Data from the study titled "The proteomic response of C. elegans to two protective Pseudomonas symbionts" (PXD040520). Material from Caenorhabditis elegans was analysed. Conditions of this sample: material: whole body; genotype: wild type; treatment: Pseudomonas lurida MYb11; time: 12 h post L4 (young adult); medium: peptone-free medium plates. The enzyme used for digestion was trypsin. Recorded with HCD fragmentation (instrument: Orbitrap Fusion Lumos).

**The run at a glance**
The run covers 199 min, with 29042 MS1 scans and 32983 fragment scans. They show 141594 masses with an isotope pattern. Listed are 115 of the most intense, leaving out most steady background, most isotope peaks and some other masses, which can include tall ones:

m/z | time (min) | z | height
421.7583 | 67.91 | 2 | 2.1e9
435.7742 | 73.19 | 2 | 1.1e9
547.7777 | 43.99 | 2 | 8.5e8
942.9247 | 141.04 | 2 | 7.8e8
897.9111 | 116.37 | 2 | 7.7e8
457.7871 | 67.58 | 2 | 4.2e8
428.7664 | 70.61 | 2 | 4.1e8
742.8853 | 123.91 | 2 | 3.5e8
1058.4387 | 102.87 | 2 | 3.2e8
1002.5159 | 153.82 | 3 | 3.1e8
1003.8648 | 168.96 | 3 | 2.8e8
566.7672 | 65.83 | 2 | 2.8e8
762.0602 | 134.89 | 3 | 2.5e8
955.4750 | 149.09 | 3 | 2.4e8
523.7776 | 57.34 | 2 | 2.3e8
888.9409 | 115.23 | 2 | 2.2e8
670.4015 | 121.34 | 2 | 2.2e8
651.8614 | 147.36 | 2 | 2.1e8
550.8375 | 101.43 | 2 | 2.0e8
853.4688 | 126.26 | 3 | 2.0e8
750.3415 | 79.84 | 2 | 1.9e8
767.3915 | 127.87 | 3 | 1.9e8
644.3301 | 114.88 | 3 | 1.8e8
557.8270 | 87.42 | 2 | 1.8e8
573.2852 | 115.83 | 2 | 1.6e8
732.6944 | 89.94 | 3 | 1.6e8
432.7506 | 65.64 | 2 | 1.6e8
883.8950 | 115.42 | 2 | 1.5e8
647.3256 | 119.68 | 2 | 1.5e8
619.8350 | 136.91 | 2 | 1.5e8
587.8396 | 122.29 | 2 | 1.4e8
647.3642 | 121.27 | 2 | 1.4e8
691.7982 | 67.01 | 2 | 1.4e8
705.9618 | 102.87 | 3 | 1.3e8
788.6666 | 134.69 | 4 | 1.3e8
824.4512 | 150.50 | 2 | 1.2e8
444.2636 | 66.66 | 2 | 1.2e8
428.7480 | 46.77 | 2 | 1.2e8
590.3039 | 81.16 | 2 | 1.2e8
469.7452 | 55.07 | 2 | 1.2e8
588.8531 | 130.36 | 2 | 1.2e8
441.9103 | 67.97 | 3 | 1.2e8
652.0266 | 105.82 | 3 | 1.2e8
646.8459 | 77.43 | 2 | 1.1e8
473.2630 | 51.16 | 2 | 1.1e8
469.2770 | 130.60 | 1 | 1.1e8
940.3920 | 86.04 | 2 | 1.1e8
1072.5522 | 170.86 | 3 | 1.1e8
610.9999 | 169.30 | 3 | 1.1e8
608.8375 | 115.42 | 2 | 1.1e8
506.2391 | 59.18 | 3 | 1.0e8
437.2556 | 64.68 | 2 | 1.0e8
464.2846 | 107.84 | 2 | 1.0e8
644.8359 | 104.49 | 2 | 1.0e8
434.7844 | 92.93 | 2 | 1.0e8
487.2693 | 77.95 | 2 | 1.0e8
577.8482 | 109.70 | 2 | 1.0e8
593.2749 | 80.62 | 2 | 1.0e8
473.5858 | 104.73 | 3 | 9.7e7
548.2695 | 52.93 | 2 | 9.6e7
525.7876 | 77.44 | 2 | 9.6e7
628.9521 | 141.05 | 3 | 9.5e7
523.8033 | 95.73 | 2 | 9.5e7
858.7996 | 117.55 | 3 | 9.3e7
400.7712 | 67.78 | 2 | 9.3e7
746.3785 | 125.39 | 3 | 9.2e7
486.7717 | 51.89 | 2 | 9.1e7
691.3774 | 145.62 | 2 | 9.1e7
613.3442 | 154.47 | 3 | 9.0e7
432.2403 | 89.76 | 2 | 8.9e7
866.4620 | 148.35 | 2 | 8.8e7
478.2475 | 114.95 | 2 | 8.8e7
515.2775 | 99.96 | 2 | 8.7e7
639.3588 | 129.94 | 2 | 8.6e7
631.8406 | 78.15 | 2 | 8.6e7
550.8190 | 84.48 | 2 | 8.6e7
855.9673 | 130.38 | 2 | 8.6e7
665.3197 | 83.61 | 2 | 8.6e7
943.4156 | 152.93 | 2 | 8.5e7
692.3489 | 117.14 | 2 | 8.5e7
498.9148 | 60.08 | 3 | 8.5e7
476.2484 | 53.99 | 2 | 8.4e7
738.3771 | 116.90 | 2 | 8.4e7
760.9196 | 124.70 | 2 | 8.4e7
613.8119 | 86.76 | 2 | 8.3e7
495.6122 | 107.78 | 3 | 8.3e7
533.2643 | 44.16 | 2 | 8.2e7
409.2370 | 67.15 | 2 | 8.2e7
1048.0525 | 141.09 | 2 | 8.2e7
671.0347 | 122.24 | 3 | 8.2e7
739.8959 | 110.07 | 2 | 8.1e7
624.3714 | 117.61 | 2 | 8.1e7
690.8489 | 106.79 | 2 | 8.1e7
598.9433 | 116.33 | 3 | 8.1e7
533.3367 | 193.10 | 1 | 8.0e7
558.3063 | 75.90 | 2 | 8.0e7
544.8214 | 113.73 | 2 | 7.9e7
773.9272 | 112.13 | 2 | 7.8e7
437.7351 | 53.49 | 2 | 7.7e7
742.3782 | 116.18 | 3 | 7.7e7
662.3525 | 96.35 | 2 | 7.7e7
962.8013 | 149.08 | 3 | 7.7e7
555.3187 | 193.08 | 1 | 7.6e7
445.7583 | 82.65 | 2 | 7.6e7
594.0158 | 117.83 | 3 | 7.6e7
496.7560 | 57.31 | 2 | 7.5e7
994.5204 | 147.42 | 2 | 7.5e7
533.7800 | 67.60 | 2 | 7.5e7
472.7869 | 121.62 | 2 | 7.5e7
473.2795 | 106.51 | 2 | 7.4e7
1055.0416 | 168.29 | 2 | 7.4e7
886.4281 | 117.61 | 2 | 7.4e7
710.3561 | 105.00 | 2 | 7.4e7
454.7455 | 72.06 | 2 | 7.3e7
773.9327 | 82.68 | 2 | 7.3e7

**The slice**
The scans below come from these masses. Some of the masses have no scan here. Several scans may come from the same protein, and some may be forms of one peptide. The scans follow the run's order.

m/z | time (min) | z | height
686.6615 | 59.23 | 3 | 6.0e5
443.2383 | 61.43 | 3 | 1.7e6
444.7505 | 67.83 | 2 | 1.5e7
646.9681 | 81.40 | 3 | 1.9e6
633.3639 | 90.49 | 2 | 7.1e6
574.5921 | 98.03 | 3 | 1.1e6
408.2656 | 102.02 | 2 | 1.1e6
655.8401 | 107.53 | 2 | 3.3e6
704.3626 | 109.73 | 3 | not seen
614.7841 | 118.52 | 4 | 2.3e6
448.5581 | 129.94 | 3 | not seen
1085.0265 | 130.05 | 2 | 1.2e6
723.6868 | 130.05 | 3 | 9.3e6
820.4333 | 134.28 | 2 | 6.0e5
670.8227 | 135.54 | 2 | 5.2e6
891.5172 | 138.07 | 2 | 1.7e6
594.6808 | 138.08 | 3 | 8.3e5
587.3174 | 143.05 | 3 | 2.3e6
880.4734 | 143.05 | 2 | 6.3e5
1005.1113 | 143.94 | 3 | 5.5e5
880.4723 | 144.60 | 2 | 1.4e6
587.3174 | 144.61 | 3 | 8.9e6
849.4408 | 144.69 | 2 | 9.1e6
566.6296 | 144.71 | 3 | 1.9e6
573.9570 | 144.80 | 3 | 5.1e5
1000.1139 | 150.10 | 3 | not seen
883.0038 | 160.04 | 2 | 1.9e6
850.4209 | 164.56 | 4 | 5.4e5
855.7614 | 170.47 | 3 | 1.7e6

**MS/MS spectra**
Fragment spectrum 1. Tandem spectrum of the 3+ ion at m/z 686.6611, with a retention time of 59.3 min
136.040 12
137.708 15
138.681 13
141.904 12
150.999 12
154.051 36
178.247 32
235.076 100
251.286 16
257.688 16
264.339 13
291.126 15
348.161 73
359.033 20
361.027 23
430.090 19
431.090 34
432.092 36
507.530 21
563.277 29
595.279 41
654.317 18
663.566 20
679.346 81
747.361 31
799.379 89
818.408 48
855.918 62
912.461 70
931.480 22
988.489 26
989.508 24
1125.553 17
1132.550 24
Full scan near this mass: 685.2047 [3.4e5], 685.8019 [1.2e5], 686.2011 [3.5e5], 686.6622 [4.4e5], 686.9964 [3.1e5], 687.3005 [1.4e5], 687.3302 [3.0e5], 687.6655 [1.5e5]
Fragment assignments: 235.08: b2, 799.38: y15(2+), 679.35: y6, 348.16: b3, 912.46: y17(2+), 855.92: y16(2+), 563.28: y10(2+), 988.49: y9, 654.32: y12-NH3(2+), 1125.55: y10
Call: SM[+15.9949]LISADQAHATHPNYSAK
Reliability: 90%
Source protein: Aspartyl aminopeptidase (dnpp-1, Q19087)

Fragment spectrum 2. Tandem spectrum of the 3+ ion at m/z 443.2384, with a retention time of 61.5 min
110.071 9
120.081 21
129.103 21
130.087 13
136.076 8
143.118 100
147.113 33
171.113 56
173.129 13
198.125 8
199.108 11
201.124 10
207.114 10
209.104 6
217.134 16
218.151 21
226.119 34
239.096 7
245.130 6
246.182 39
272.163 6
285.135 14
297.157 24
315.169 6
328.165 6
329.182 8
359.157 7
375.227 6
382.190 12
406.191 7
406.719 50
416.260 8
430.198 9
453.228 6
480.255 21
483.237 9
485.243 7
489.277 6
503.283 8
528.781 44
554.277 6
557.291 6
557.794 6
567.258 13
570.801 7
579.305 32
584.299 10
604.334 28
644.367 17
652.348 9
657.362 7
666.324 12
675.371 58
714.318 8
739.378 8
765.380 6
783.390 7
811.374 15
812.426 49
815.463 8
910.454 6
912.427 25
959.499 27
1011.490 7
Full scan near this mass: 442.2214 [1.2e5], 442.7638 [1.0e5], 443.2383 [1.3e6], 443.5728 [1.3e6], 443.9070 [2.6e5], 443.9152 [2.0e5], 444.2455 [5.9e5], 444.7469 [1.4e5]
Fragment assignments: 143.12: a2, 675.37: y6, 171.11: b2, 406.72: y7(2+), 812.43: y7, 528.78: y9(2+), 246.18: y2, 147.11: y1, 579.31: y10(2+), 604.33: y5, 959.50: y8, 129.10: y1-H2O, 480.26: y8(2+), 120.08: immonium F, 217.13: internal-PF-CO, 285.14: internal-FH, 173.13: internal-VT-CO, 130.09: y1-NH3, 382.19: internal-PFH, 199.11: internal-TP, 201.12: internal-VT, 110.07: immonium H, 430.20: internal-ATQE, 483.24: internal-TPFH, 329.18: y6-H2O(2+), 503.28: y4, 359.16: internal-TQE, 657.36: y6-H2O, 209.10: internal-HA, 554.28: internal-PFHAT, 272.16: b3, 453.23: internal-PFHA, 375.23: y3, 245.13: internal-PF
Call: AVTPFHATQEVK
Reliability: 99%
Source protein: Aspartyl aminopeptidase (dnpp-1, Q19087)

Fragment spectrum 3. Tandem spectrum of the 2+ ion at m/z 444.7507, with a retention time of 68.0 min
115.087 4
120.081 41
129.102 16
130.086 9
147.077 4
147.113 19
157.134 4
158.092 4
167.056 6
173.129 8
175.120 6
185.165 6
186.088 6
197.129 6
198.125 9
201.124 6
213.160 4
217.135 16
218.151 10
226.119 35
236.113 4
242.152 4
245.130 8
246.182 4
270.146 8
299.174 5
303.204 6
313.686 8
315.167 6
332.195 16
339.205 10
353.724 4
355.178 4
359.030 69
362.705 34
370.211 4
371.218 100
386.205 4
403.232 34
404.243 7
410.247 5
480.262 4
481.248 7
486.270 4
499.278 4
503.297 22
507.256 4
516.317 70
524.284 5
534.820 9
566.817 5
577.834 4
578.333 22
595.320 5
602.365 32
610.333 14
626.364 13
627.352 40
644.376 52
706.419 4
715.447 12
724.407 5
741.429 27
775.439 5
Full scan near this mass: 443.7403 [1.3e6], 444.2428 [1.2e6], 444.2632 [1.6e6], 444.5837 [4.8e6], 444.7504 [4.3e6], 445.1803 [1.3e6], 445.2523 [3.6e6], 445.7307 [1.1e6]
Fragment assignments: 371.22: y7(2+), 516.32: y5, 644.38: y6, 120.08: immonium F, 627.35: y6-NH3, 226.12: internal-PQ, 362.71: y7-NH3(2+), 403.23: y4, 741.43: y7, 147.11: y1, 332.20: y3, 129.10: y1-H2O, 217.14: a2, 218.15: y2, 339.21: internal-PQL, 130.09: y1-NH3, 198.13: internal-PQ-CO, 245.13: b2, 315.17: y3-NH3, 201.12: y2-NH3, 186.09: internal-AN, 724.41: y7-NH3, 299.17: internal-LAN, 524.28: internal-PQLAN, 595.32: internal-PQLANA, 370.21: internal-LANA, 242.15: internal-QL, 355.18: b3-H2O, 486.27: b4, 158.09: internal-AN-CO, 386.21: y4-NH3
Call: FPQLANAK
Reliability: 99%
Source protein: Putative serine protease K12H4.7 (K12H4.7, P34528)

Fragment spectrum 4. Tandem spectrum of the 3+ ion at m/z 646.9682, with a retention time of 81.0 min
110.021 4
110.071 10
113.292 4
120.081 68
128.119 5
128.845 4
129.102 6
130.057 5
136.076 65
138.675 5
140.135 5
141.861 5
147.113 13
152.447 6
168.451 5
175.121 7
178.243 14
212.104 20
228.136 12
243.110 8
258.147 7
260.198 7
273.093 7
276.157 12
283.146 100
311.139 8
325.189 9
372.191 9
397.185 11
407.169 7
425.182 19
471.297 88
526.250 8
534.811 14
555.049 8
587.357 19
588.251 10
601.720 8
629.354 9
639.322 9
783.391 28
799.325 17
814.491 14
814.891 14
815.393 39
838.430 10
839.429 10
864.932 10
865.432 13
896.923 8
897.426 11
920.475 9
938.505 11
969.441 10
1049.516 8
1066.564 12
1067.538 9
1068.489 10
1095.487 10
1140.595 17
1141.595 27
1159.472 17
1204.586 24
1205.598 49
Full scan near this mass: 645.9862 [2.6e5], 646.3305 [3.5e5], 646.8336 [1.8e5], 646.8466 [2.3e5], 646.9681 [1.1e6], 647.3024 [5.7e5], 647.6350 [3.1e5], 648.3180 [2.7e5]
Fragment assignments: 283.15: a2, 471.30: y4, 120.08: immonium F, 136.08: immonium Y, 1204.59: y11, 425.18: internal-GETH, 1140.60: y11-CH4SO, 814.89: y15(2+), 147.11: y1, 110.07: immonium H, 325.19: internal-PNL, 311.14: b2, 260.20: y2, 129.10: y1-H2O
Call: FYGETHPTSDM[+15.9949]SVPNLK
Reliability: 90%
Source protein: Putative serine protease K12H4.7 (K12H4.7, P34528)

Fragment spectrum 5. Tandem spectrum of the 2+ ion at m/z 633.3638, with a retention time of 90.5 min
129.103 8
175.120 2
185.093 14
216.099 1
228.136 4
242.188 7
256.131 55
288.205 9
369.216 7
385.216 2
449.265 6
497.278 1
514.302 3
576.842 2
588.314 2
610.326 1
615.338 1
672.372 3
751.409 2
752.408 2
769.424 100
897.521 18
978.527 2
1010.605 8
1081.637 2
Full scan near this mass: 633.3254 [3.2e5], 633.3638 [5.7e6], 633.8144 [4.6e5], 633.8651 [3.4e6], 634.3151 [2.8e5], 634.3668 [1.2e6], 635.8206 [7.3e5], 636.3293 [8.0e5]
Fragment assignments: 769.42: y7, 256.13: b3, 897.52: y8, 185.09: b2, 288.21: y2, 1010.61: y9, 242.19: internal-LK, 369.22: b4, 449.27: y8(2+), 228.14: a3, 672.37: y6, 514.30: y4, 175.12: y1, 978.53: b10, 385.22: y7(2+), 751.41: y7-H2O, 576.84: y11(2+), 1081.64: y10, 497.28: y4-NH3
Call: [+42.0106]-AAALKPSAPEIR
Reliability: 99%
Source protein: Aspartyl aminopeptidase (dnpp-1, Q19087)

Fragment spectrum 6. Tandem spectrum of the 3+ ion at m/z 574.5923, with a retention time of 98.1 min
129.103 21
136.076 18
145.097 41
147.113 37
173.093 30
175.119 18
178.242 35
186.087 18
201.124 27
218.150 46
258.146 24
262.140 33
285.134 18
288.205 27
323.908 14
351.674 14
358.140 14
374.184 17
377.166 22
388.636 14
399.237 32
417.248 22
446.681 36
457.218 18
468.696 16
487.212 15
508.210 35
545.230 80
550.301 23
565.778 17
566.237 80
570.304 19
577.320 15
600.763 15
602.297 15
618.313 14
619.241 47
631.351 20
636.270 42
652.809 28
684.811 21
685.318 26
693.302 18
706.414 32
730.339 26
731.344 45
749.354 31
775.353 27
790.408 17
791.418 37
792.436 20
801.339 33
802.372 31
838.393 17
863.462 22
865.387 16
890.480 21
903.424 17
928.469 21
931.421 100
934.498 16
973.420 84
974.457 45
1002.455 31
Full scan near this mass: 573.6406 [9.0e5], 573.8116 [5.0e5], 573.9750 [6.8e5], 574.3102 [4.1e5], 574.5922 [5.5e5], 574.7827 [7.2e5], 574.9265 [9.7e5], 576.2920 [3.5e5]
Fragment assignments: 973.42: b8, 619.24: y5-NH3, 731.34: y6-H2O, 636.27: y5, 145.10: a2, 147.11: y1, 508.21: y4, 262.14: y2, 749.35: y6, 173.09: b2, 775.35: y12(2+), 730.34: b6, 377.17: y3, 129.10: y1-H2O, 570.30: b5, 457.22: b4, 693.30: y11-NH3(2+), 487.21: b8(2+)
Call: TAFHLC[+57.0215]QDIQMDDK
Reliability: 99%
Source protein: Putative serine protease K12H4.7 (K12H4.7, P34528)

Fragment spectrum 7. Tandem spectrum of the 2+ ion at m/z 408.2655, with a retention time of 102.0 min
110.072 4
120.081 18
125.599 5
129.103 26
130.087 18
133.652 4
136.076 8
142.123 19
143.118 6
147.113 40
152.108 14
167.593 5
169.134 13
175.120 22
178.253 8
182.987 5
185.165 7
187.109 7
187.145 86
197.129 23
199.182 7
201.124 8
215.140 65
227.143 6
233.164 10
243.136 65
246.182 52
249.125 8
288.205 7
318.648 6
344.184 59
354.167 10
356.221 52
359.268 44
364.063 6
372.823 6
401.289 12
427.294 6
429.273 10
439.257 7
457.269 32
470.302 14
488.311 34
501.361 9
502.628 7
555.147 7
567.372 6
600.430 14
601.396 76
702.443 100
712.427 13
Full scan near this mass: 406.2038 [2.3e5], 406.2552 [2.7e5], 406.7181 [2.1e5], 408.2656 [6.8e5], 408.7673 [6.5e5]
Fragment assignments: 702.44: y6, 187.15: a2, 601.40: y5, 215.14: b2, 243.14: internal-LE, 344.18: internal-TLE, 246.18: y2, 356.22: internal-LEL, 359.27: y3, 147.11: y1, 488.31: y4, 457.27: b4, 129.10: y1-H2O, 197.13: b2-H2O, 130.09: y1-NH3, 470.30: y4-H2O, 429.27: a4, 439.26: b4-H2O
Call: LTLELVK
Reliability: 99%
Source protein: Brix domain-containing protein (lpd-6, O44991)

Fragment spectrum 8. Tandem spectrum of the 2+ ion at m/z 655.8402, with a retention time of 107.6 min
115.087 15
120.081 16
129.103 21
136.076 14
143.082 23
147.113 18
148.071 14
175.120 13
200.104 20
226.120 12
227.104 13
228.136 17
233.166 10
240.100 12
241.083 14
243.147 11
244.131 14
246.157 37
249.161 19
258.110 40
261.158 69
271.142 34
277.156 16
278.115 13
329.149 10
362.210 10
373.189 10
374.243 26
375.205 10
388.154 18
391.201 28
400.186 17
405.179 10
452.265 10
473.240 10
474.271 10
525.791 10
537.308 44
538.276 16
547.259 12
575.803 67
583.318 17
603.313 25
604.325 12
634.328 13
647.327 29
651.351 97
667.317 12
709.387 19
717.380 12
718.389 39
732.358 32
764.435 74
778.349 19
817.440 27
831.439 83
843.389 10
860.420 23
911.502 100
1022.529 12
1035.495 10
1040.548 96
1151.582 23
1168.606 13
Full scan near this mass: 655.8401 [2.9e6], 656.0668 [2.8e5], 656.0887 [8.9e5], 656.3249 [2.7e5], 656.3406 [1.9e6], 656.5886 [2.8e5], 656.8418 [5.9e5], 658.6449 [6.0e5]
Fragment assignments: 911.50: y7, 651.35: y5, 1040.55: y8, 764.44: y6, 261.16: y2, 575.80: y9-H2O(2+), 537.31: y4, 258.11: internal-QE, 271.14: b3, 647.33: prec-NH3(2+), 391.20: internal-INY, 374.24: y3, 143.08: b2, 1151.58: y9-NH3, 129.10: y1-H2O, 200.10: internal-AQ, 249.16: internal-YL-CO, 147.11: y1, 400.19: b4, 228.14: internal-IN, 120.08: immonium F, 277.16: internal-YL, 115.09: a2, 244.13: y2-NH3, 136.08: immonium Y, 278.12: internal-NY, 1168.61: y9, 634.33: y5-NH3, 1022.53: y8-H2O, 240.10: internal-QE-H2O, 547.26: b5, 243.15: a3, 375.21: internal-FIN, 329.15: internal-AQE, 405.18: internal-QEF
Call: AAQEFINYLNK
Reliability: 99%
Source protein: Aspartyl aminopeptidase (dnpp-1, Q19087)

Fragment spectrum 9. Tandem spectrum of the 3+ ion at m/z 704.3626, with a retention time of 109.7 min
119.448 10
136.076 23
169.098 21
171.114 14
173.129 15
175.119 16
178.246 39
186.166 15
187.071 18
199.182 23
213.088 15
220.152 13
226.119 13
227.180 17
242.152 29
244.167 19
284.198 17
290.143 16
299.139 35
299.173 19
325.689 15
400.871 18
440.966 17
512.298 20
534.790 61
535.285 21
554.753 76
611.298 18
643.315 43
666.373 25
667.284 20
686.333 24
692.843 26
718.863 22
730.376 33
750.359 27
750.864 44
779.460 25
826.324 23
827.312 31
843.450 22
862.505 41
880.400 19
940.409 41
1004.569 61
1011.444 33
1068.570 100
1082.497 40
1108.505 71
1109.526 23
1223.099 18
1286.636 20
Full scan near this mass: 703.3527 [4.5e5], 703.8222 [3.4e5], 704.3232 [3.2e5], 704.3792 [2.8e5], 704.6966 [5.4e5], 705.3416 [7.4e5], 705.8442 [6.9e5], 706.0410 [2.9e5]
Fragment assignments: 1068.57: y9, 534.79: y9(2+), 1004.57: y9-CH4SO, 750.86: y13(2+) M+1, 643.32: y11(2+), 730.38: y6, 750.36: y13(2+), 692.84: y12(2+), 779.46: y7-CH4SO, 666.37: y6-CH4SO, 843.45: y7, 512.30: y4, 299.17: internal-GLQ, 284.20: b3, 175.12: y1, 171.11: b2
Call: LGLQTVDVGC[+57.0215]PQLAM[+15.9949]HSIR
Reliability: 99%
Source protein: Aspartyl aminopeptidase (dnpp-1, Q19087)

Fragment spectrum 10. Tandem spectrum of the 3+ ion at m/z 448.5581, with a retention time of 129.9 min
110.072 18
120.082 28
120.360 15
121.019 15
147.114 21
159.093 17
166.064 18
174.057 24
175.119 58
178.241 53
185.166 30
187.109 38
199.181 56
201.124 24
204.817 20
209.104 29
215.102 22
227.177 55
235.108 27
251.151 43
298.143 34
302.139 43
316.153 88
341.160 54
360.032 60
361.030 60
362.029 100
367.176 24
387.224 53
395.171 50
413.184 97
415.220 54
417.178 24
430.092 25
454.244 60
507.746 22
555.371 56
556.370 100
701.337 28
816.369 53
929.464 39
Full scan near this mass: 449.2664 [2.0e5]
Fragment assignments: 316.15: b3, 454.24: y4, 415.22: b4, 341.16: y3, 816.37: y7, 387.22: a4, 302.14: internal-SDV, 929.46: y8, 298.14: b3-H2O, 701.34: y6, 201.12: b2, 110.07: immonium H, 159.09: immonium W
Call: ISDVLDGW[+3.9949]LHAN
Reliability: 85%
Alternatives: something else - 15%
Source protein: Putative serine protease K12H4.7 (K12H4.7, P34528)

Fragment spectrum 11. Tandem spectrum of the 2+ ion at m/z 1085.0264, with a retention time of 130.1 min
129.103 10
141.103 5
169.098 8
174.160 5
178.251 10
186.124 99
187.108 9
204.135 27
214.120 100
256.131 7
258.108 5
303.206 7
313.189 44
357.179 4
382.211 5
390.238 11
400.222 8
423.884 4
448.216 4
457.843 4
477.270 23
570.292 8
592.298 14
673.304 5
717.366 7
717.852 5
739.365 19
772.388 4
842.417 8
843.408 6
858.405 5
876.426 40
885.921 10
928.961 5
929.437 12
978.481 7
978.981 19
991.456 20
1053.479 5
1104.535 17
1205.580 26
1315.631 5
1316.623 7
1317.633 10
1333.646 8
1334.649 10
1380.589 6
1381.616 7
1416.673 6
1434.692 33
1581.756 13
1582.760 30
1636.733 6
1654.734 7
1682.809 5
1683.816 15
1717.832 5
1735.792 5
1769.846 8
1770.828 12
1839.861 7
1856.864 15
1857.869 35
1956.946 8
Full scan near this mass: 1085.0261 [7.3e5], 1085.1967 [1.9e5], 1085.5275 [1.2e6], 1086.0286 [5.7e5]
Fragment assignments: 214.12: b2, 186.12: a2, 313.19: b3, 876.43: y8, 1434.69: y13, 204.14: y2, 1205.58: y11, 477.27: y5, 991.46: y9, 739.37: y7, 1104.54: y10, 1856.86: y17, 592.30: y6, 1581.76: y14, 390.24: y4, 1334.65: y12 M+1, 129.10: y1-H2O, 1317.63: y12-NH3 M+1, 187.11: y2-NH3, 1333.65: y12, 400.22: b4, 1769.85: y16, 570.29: b6-H2O, 1839.86: y17-NH3, 1316.62: y12-NH3, 717.37: b7-H2O, 978.48: y18(2+), 303.21: y3, 1416.67: y13-H2O, 717.85: y13(2+), 382.21: b4-H2O, 1682.81: y15, 1315.63: y12-H2O
Call: NVVSSTFTQTLDHFDSSVGK
Reliability: 99%
Source protein: Putative serine protease K12H4.7 (K12H4.7, P34528)

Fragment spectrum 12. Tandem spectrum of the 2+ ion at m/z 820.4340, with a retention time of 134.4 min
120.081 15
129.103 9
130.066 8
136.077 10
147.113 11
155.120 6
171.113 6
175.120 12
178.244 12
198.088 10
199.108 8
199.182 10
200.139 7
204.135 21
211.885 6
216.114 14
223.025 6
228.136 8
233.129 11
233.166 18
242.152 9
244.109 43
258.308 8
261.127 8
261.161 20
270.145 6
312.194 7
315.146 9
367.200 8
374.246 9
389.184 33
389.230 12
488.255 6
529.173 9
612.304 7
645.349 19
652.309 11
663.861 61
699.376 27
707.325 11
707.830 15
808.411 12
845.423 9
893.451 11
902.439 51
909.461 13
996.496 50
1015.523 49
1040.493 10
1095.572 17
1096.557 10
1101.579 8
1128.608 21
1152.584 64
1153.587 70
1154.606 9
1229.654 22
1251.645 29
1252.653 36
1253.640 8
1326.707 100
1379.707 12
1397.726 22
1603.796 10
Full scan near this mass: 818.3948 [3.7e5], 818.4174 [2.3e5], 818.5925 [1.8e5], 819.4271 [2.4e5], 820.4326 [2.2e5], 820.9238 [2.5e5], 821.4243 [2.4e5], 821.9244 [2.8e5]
Fragment assignments: 1153.59: y11 M+1, 1152.58: y11, 996.50: y9, 1252.65: y12 M+1, 1251.65: y12, 261.16: b2, 645.35: y6, 233.17: a2, 1095.57: y10, 120.08: immonium F, 909.46: y8, 808.41: y7, 1379.71: y13, 175.12: y1, 136.08: immonium Y, 228.14: internal-GGI
Call: FLQVGVSTYGGGIWR
Reliability: 99%
Source protein: Aspartyl aminopeptidase (dnpp-1, Q19087)

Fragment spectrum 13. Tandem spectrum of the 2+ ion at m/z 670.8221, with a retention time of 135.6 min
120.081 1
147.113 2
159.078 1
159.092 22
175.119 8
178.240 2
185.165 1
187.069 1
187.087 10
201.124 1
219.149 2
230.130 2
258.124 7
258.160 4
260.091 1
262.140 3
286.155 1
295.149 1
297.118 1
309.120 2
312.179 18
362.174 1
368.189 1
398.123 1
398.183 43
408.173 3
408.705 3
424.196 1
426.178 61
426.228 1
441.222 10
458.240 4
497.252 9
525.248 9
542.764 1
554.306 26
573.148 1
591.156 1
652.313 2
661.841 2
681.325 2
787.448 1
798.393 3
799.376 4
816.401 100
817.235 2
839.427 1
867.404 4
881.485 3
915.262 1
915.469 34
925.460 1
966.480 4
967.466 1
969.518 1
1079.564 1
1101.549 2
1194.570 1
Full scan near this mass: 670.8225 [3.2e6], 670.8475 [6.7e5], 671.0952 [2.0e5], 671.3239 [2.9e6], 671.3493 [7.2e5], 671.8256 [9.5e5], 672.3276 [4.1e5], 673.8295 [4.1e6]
Fragment assignments: 816.40: y6, 426.18: b4, 398.18: a4, 915.47: y7, 554.31: y4, 159.09: immonium W, 312.18: y2, 441.22: y3, 525.25: b5, 497.25: a5, 175.12: y1, 258.12: internal-AW, 258.16: internal-WV-CO, 458.24: y7(2+), 799.38: y6-NH3, 408.71: y6(2+), 798.39: y6-H2O, 1101.55: y8, 652.31: y5-NH3, 230.13: internal-AW-CO, 362.17: internal-VFD, 295.15: y2-NH3, 542.76: y8-NH3(2+), 120.08: immonium F, 424.20: y3-NH3, 286.16: internal-WV
Call: [-17.0265]-QGAWVFDIEHR
Reliability: 99%
Source protein: Putative serine protease K12H4.7 (K12H4.7, P34528)

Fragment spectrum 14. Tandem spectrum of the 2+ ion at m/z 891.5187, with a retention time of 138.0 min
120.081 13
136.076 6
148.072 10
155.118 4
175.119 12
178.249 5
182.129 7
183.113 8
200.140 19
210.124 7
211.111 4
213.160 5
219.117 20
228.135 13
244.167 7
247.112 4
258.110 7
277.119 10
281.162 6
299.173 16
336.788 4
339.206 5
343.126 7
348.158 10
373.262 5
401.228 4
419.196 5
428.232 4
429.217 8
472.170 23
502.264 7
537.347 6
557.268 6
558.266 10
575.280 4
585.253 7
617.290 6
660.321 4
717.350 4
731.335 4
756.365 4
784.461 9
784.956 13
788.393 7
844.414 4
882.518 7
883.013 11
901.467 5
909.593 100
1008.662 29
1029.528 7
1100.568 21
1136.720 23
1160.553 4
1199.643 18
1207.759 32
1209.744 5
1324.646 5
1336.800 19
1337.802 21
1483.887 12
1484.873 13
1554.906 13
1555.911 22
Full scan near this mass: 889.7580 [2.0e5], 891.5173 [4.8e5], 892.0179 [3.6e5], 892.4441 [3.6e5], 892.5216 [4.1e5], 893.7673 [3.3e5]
Fragment assignments: 909.59: y8, 1207.76: y11, 1008.66: y9, 1136.72: y10, 1555.91: y14 M+1, 1337.80: y12 M+1, 1336.80: y12, 200.14: a2, 299.17: b3, 1554.91: y14, 120.08: immonium F, 228.14: b2, 175.12: y1, 883.01: prec-NH3(2+), 348.16: internal-AFE, 277.12: internal-FE, 429.22: b4-NH3, 210.12: b2-H2O, 882.52: prec-H2O(2+), 281.16: b3-H2O, 419.20: internal-AFEA, 373.26: y3, 339.21: internal-PLQ, 428.23: b4-H2O, 575.28: b5, 756.37: b7-H2O, 211.11: b2-NH3
Call: QVAFEAQVPLQVVVVR
Reliability: 99%
Source protein: Aspartyl aminopeptidase (dnpp-1, Q19087)

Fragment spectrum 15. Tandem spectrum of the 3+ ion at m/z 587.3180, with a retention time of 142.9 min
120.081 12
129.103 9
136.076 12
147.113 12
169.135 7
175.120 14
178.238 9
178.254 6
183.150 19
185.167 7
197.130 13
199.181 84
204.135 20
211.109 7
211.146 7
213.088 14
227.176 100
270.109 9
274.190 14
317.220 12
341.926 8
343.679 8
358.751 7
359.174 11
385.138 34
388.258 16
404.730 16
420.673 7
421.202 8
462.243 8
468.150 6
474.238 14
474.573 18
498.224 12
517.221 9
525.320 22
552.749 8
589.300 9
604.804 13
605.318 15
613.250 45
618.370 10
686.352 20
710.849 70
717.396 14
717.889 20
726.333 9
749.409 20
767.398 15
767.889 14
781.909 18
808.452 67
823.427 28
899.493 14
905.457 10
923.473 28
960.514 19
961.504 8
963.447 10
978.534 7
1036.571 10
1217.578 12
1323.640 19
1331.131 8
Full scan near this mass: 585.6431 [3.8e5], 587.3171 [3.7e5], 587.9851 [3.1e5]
Fragment assignments: 227.18: b2, 199.18: a2, 710.85: y13(2+), 808.45: y7, 613.25: internal-PN[+0.9840]GDID, 385.14: internal-PN[+0.9840]GD, 923.47: y8, 525.32: y5, 204.14: y2, 1323.64: y12, 183.15: internal-LP-CO, 474.57: y13(3+) M+1, 404.73: y7(2+), 388.26: y4, 767.40: y14(2+), 474.24: y13(3+), 213.09: internal-PN[+0.9840], 604.80: y11(2+), 147.11: y1, 317.22: y3, 498.22: internal-PN[+0.9840]GDI, 905.46: y8-H2O, 1036.57: y9, 270.11: internal-PN[+0.9840]G, 129.10: y1-H2O, 462.24: y8(2+), 421.20: internal-PWH, 211.15: internal-LP
Call: ILLPN[+0.9840]GDIDPWHALGK
Reliability: 98%
Source protein: Putative serine protease K12H4.7 (K12H4.7, P34528)

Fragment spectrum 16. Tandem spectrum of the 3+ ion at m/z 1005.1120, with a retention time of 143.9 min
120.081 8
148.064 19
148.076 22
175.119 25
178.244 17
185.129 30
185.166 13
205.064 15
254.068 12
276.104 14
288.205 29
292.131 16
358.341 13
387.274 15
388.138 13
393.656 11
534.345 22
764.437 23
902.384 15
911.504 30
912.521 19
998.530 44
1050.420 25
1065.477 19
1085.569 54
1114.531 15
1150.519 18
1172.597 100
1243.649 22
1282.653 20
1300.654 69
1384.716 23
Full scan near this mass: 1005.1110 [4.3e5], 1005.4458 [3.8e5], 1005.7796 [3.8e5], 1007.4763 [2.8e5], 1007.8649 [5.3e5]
Fragment assignments: 1172.60: y10, 1300.65: y12, 1085.57: y9, 998.53: y8, 911.50: y7, 185.13: b2, 288.21: y2, 175.12: y1, 1050.42: b9, 764.44: y6, 534.35: y4, 1243.65: y11, 1282.65: y12-H2O, 205.06: internal-M[+15.9949]G, 387.27: y3, 276.10: internal-AM[+15.9949]G, 120.08: immonium F
Call: IAAC[+57.0215]FDNEEVGSDSAM[+15.9949]GASSSFTEFVLR
Reliability: 90%
Source protein: Aspartyl aminopeptidase (dnpp-1, Q19087)

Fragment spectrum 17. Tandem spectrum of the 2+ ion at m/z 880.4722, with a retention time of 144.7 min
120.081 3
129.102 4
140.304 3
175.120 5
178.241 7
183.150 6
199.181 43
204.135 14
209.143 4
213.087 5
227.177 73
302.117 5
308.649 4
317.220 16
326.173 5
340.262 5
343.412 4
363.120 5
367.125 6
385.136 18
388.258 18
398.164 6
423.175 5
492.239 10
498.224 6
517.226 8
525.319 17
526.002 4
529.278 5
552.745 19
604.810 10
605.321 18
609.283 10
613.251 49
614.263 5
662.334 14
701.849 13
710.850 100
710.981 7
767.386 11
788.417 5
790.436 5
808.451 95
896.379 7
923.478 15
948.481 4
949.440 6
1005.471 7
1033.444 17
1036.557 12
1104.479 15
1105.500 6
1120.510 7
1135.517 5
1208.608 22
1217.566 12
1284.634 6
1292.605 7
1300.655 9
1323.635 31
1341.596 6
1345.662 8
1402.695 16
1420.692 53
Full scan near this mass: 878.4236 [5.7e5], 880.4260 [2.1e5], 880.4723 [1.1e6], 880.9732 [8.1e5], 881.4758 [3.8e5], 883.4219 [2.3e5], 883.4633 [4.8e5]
The same neutral mass as scan 15, in a different charge state, but 2 min later. The peaks in common include that scan's y5, y7, y8, y9, y11(2+), y12, y13(2+) and y14(2+).
Fragment assignments: 710.85: y13(2+), 808.45: y7, 227.18: b2, 1420.69: y13, 613.25: internal-PN[+0.9840]GDID, 199.18: a2, 1323.64: y12, 1208.61: y11, 388.26: y4, 385.14: internal-PN[+0.9840]GD, 605.32: internal-PWHAL, 525.32: y5, 1402.70: y13-H2O, 317.22: y3, 923.48: y8, 204.14: y2, 701.85: y13-H2O(2+), 1036.56: y9, 767.39: y14(2+), 604.81: y11(2+), 492.24: internal-PWHA, 498.22: internal-PN[+0.9840]GDI, 326.17: internal-LPN[+0.9840], 340.26: b3, 213.09: internal-PN[+0.9840], 129.10: y1-H2O
Call: ILLPN[+0.9840]GDIDPWHALGK
Reliability: 99%
Source protein: Putative serine protease K12H4.7 (K12H4.7, P34528)

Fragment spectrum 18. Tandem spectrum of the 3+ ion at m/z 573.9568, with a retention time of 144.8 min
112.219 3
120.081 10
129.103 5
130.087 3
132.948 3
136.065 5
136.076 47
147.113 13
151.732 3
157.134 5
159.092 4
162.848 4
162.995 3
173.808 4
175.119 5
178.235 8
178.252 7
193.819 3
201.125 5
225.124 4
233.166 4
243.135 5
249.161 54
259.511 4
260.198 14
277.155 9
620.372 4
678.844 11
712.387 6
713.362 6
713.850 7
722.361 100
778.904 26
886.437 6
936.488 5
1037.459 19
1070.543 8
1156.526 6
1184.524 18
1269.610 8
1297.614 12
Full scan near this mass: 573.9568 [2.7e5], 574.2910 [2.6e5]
Fragment assignments: 722.36: y14(2+), 249.16: a2, 136.08: immonium Y, 778.90: y15(2+), 260.20: y2, 147.11: y1, 678.84: y13(2+), 120.08: immonium F, 277.16: b2, 1070.54: y10, 713.85: y14-NH3(2+), 713.36: y14-H2O(2+), 886.44: y8, 129.10: y1-H2O, 201.13: internal-LS, 620.37: y6, 130.09: y1-NH3
Call: YLSSAQAIEDAAAFIK with a sodium ion in place of a proton (+21.982 Da); the site is not settled
Reliability: 90%
Source protein: Putative serine protease K12H4.7 (K12H4.7, P34528)

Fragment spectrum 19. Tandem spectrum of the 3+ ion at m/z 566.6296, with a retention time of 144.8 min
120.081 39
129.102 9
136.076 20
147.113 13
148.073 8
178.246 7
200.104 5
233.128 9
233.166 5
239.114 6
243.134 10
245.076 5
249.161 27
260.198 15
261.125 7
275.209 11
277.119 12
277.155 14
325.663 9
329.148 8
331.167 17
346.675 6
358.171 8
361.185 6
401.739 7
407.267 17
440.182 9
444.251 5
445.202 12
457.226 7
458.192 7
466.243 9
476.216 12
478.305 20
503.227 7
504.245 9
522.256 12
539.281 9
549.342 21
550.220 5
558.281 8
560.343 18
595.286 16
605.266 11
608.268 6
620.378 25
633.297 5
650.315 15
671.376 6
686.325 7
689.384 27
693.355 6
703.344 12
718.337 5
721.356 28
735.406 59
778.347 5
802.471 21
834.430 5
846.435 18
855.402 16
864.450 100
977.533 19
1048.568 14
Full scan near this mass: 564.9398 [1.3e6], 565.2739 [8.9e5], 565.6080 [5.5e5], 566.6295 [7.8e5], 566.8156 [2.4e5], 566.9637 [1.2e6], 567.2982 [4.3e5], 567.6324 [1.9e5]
Relative to scan 18, this peptide measures about 21.98 Da lighter. Shared peaks include that scan's b2, y1, y2 and y6. Shifted by that mass: scan 18's y8 to 864.45, y10 to 1048.57.
Fragment assignments: 864.45: y8, 735.41: y7, 120.08: immonium F, 721.36: b7, 249.16: a2, 620.38: y6, 549.34: y5, 136.08: immonium Y, 478.31: y4, 977.53: y9, 846.44: y8-H2O, 407.27: y3, 650.32: b6, 260.20: y2, 277.16: b2, 1048.57: y10, 147.11: y1, 522.26: b5, 703.34: b7-H2O, 243.13: internal-IE, 129.10: y1-H2O, 504.25: b5-H2O, 329.15: internal-DAAA, 358.17: internal-SAQA, 361.19: internal-AAAF, 693.36: a7, 245.08: internal-ED, 633.30: b6-NH3, 200.10: internal-AQ, 834.43: b8
Call: YLSSAQAIEDAAAFIK
Reliability: 99%
Source protein: Putative serine protease K12H4.7 (K12H4.7, P34528)

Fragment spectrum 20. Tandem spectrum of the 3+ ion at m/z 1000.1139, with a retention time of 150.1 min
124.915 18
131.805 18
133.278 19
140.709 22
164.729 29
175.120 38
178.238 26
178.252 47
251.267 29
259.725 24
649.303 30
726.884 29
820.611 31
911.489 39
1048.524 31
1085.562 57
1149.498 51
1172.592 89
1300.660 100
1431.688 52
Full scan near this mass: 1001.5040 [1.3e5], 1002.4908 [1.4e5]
Fragment assignments: 1300.66: y12, 1172.59: y10, 1085.56: y9, 1431.69: y13, 1149.50: b10, 911.49: y7, 175.12: y1
Call: IAAC[+57.0215]FDNEEVGSDSAMGASSSFTEFVLR isolated at M+1
Reliability: 90%
Source protein: Aspartyl aminopeptidase (dnpp-1, Q19087)

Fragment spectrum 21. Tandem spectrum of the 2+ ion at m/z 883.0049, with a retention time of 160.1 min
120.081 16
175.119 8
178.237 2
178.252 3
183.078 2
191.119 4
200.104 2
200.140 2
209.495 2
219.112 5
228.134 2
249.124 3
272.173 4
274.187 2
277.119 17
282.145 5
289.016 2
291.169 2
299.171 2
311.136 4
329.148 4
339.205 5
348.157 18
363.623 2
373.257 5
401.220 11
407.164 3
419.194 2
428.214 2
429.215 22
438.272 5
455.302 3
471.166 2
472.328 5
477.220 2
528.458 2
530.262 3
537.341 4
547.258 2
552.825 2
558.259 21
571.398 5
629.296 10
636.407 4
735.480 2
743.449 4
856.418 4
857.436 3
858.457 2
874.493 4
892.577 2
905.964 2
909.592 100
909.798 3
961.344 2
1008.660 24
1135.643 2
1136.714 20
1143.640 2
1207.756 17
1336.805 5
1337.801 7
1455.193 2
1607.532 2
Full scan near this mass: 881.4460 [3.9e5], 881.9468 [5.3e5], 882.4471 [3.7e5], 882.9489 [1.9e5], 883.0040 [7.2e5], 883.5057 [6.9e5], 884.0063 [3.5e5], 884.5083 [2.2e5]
Compared with scan 14, the neutral mass is about 17.03 Da lighter. The peaks in common include that scan's y1, y3, y8, y9, y10, y11 and y12. Shifted by that mass: scan 14's b3 to 282.15, b5 to 558.26.
Fragment assignments: 909.59: y8, 1008.66: y9, 429.22: b4, 558.26: b5, 1136.71: y10, 348.16: internal-AFE, 1207.76: y11, 277.12: internal-FE, 120.08: immonium F, 401.22: a4, 629.30: b6, 175.12: y1, 1337.80: y12 M+1, 472.33: y4, 282.15: b3, 438.27: internal-QVPL, 1336.81: y12, 339.21: internal-PLQ, 571.40: y5, 219.11: internal-AF, 373.26: y3, 537.34: internal-PLQVV, 636.41: internal-PLQVVV, 311.14: internal-EAQ-H2O, 329.15: internal-EAQ, 191.12: internal-AF-CO, 874.49: prec-NH3(2+), 856.42: b8, 249.12: internal-FE-CO, 455.30: y8(2+), 530.26: a5, 419.19: internal-AFEA, 274.19: y2, 892.58: y8-NH3, 428.21: internal-EAQV, 299.17: internal-AQV, 228.13: internal-QV, 200.10: internal-AQ, 200.14: internal-QV-CO
Call: [-17.0265]-QVAFEAQVPLQVVVVR
Reliability: 99%
Source protein: Aspartyl aminopeptidase (dnpp-1, Q19087)

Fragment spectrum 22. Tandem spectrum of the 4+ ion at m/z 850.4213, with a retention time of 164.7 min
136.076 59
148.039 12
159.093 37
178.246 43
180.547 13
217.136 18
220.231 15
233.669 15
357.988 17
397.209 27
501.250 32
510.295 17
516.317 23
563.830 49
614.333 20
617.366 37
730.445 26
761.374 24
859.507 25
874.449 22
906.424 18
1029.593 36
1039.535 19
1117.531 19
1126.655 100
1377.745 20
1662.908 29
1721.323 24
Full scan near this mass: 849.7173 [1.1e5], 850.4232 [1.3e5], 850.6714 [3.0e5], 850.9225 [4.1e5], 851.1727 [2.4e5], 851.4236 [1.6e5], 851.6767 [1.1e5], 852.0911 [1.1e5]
Fragment assignments: 1126.66: y11, 136.08: immonium Y, 563.83: y11(2+), 617.37: y6, 159.09: immonium W, 1029.59: y10, 501.25: b6, 397.21: internal-PGLE, 730.45: y7, 761.37: b8, 516.32: y5, 874.45: b9, 614.33: b7, 1117.53: b12, 510.30: internal-PGLEI
Call: AGGPAFLM[+15.9949]LGGEGPESSYWVSYPGLEITNLAAK
Reliability: 90%
Source protein: Putative serine protease K12H4.7 (K12H4.7, P34528)

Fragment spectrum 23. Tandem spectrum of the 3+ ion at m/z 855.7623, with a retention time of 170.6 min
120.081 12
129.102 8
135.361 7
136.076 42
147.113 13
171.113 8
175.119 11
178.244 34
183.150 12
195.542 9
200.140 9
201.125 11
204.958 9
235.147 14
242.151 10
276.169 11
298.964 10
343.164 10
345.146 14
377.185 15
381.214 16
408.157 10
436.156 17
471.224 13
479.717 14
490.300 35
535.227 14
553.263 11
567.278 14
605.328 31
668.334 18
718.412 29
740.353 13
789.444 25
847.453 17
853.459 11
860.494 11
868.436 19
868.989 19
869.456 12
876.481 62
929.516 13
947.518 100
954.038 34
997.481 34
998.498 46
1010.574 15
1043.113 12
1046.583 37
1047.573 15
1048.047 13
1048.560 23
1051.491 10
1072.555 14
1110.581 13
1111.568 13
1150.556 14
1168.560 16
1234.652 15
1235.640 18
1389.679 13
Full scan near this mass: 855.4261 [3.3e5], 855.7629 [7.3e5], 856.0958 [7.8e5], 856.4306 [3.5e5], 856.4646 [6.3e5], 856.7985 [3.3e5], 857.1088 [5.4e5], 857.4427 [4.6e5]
Fragment assignments: none made
Call: not identified

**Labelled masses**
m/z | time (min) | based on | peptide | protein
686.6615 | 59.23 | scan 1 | SM[+15.9949]LISADQAHATHPNYSAK | dnpp-1
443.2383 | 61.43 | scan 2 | AVTPFHATQEVK | dnpp-1
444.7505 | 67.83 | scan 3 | FPQLANAK | K12H4.7
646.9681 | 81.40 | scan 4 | FYGETHPTSDM[+15.9949]SVPNLK | K12H4.7
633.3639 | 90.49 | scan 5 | [+42.0106]-AAALKPSAPEIR | dnpp-1
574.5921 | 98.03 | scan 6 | TAFHLC[+57.0215]QDIQMDDK | K12H4.7
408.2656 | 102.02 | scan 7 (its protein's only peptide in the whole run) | LTLELVK | lpd-6 (rests on one peptide)
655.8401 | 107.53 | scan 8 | AAQEFINYLNK | dnpp-1
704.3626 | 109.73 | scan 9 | LGLQTVDVGC[+57.0215]PQLAM[+15.9949]HSIR | dnpp-1
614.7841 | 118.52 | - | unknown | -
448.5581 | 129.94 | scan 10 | ISDVLDGW[+3.9949]LHAN | K12H4.7
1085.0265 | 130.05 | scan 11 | NVVSSTFTQTLDHFDSSVGK | K12H4.7
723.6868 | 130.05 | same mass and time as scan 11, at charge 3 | NVVSSTFTQTLDHFDSSVGK | K12H4.7
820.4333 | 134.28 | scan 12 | FLQVGVSTYGGGIWR | dnpp-1
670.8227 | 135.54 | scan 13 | [-17.0265]-QGAWVFDIEHR | K12H4.7
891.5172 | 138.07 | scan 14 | QVAFEAQVPLQVVVVR | dnpp-1
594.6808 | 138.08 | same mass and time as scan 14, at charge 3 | QVAFEAQVPLQVVVVR | dnpp-1
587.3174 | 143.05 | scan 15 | ILLPN[+0.9840]GDIDPWHALGK | K12H4.7
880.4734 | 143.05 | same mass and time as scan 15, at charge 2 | ILLPN[+0.9840]GDIDPWHALGK | K12H4.7
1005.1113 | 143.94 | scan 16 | IAAC[+57.0215]FDNEEVGSDSAM[+15.9949]GASSSFTEFVLR | dnpp-1
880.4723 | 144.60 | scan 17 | ILLPN[+0.9840]GDIDPWHALGK | K12H4.7
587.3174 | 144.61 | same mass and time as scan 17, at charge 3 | ILLPN[+0.9840]GDIDPWHALGK | K12H4.7
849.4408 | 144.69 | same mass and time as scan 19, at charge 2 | YLSSAQAIEDAAAFIK | K12H4.7
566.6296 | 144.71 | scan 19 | YLSSAQAIEDAAAFIK | K12H4.7
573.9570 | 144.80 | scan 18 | YLSSAQAIEDAAAFIK, carrying a sodium ion in place of a proton (+21.982 Da) at an undetermined site | K12H4.7
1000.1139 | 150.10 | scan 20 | IAAC[+57.0215]FDNEEVGSDSAMGASSSFTEFVLR isolated at M+1 | dnpp-1
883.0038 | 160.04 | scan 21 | [-17.0265]-QVAFEAQVPLQVVVVR | dnpp-1
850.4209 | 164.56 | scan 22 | AGGPAFLM[+15.9949]LGGEGPESSYWVSYPGLEITNLAAK | K12H4.7
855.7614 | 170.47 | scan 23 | unknown | -

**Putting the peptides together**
- Scans 1, 2, 5, 8, 9, 12, 14, 16, 20 and 21: 8 peptides of Aspartyl aminopeptidase (dnpp-1, Q19087). These scans cover residues 2-13, 15-37, 111-125, 292-319, 337-355, 390-405 and 422-440 of its 470 residues.
- Scans 3, 4, 6, 10, 11, 13, 15, 17, 18, 19 and 22: 9 peptides of Putative serine protease K12H4.7 (K12H4.7, P34528). These scans cover residues 57-76, 91-167, 173-180, 264-277, 444-459 and 499-510 of its 510 residues.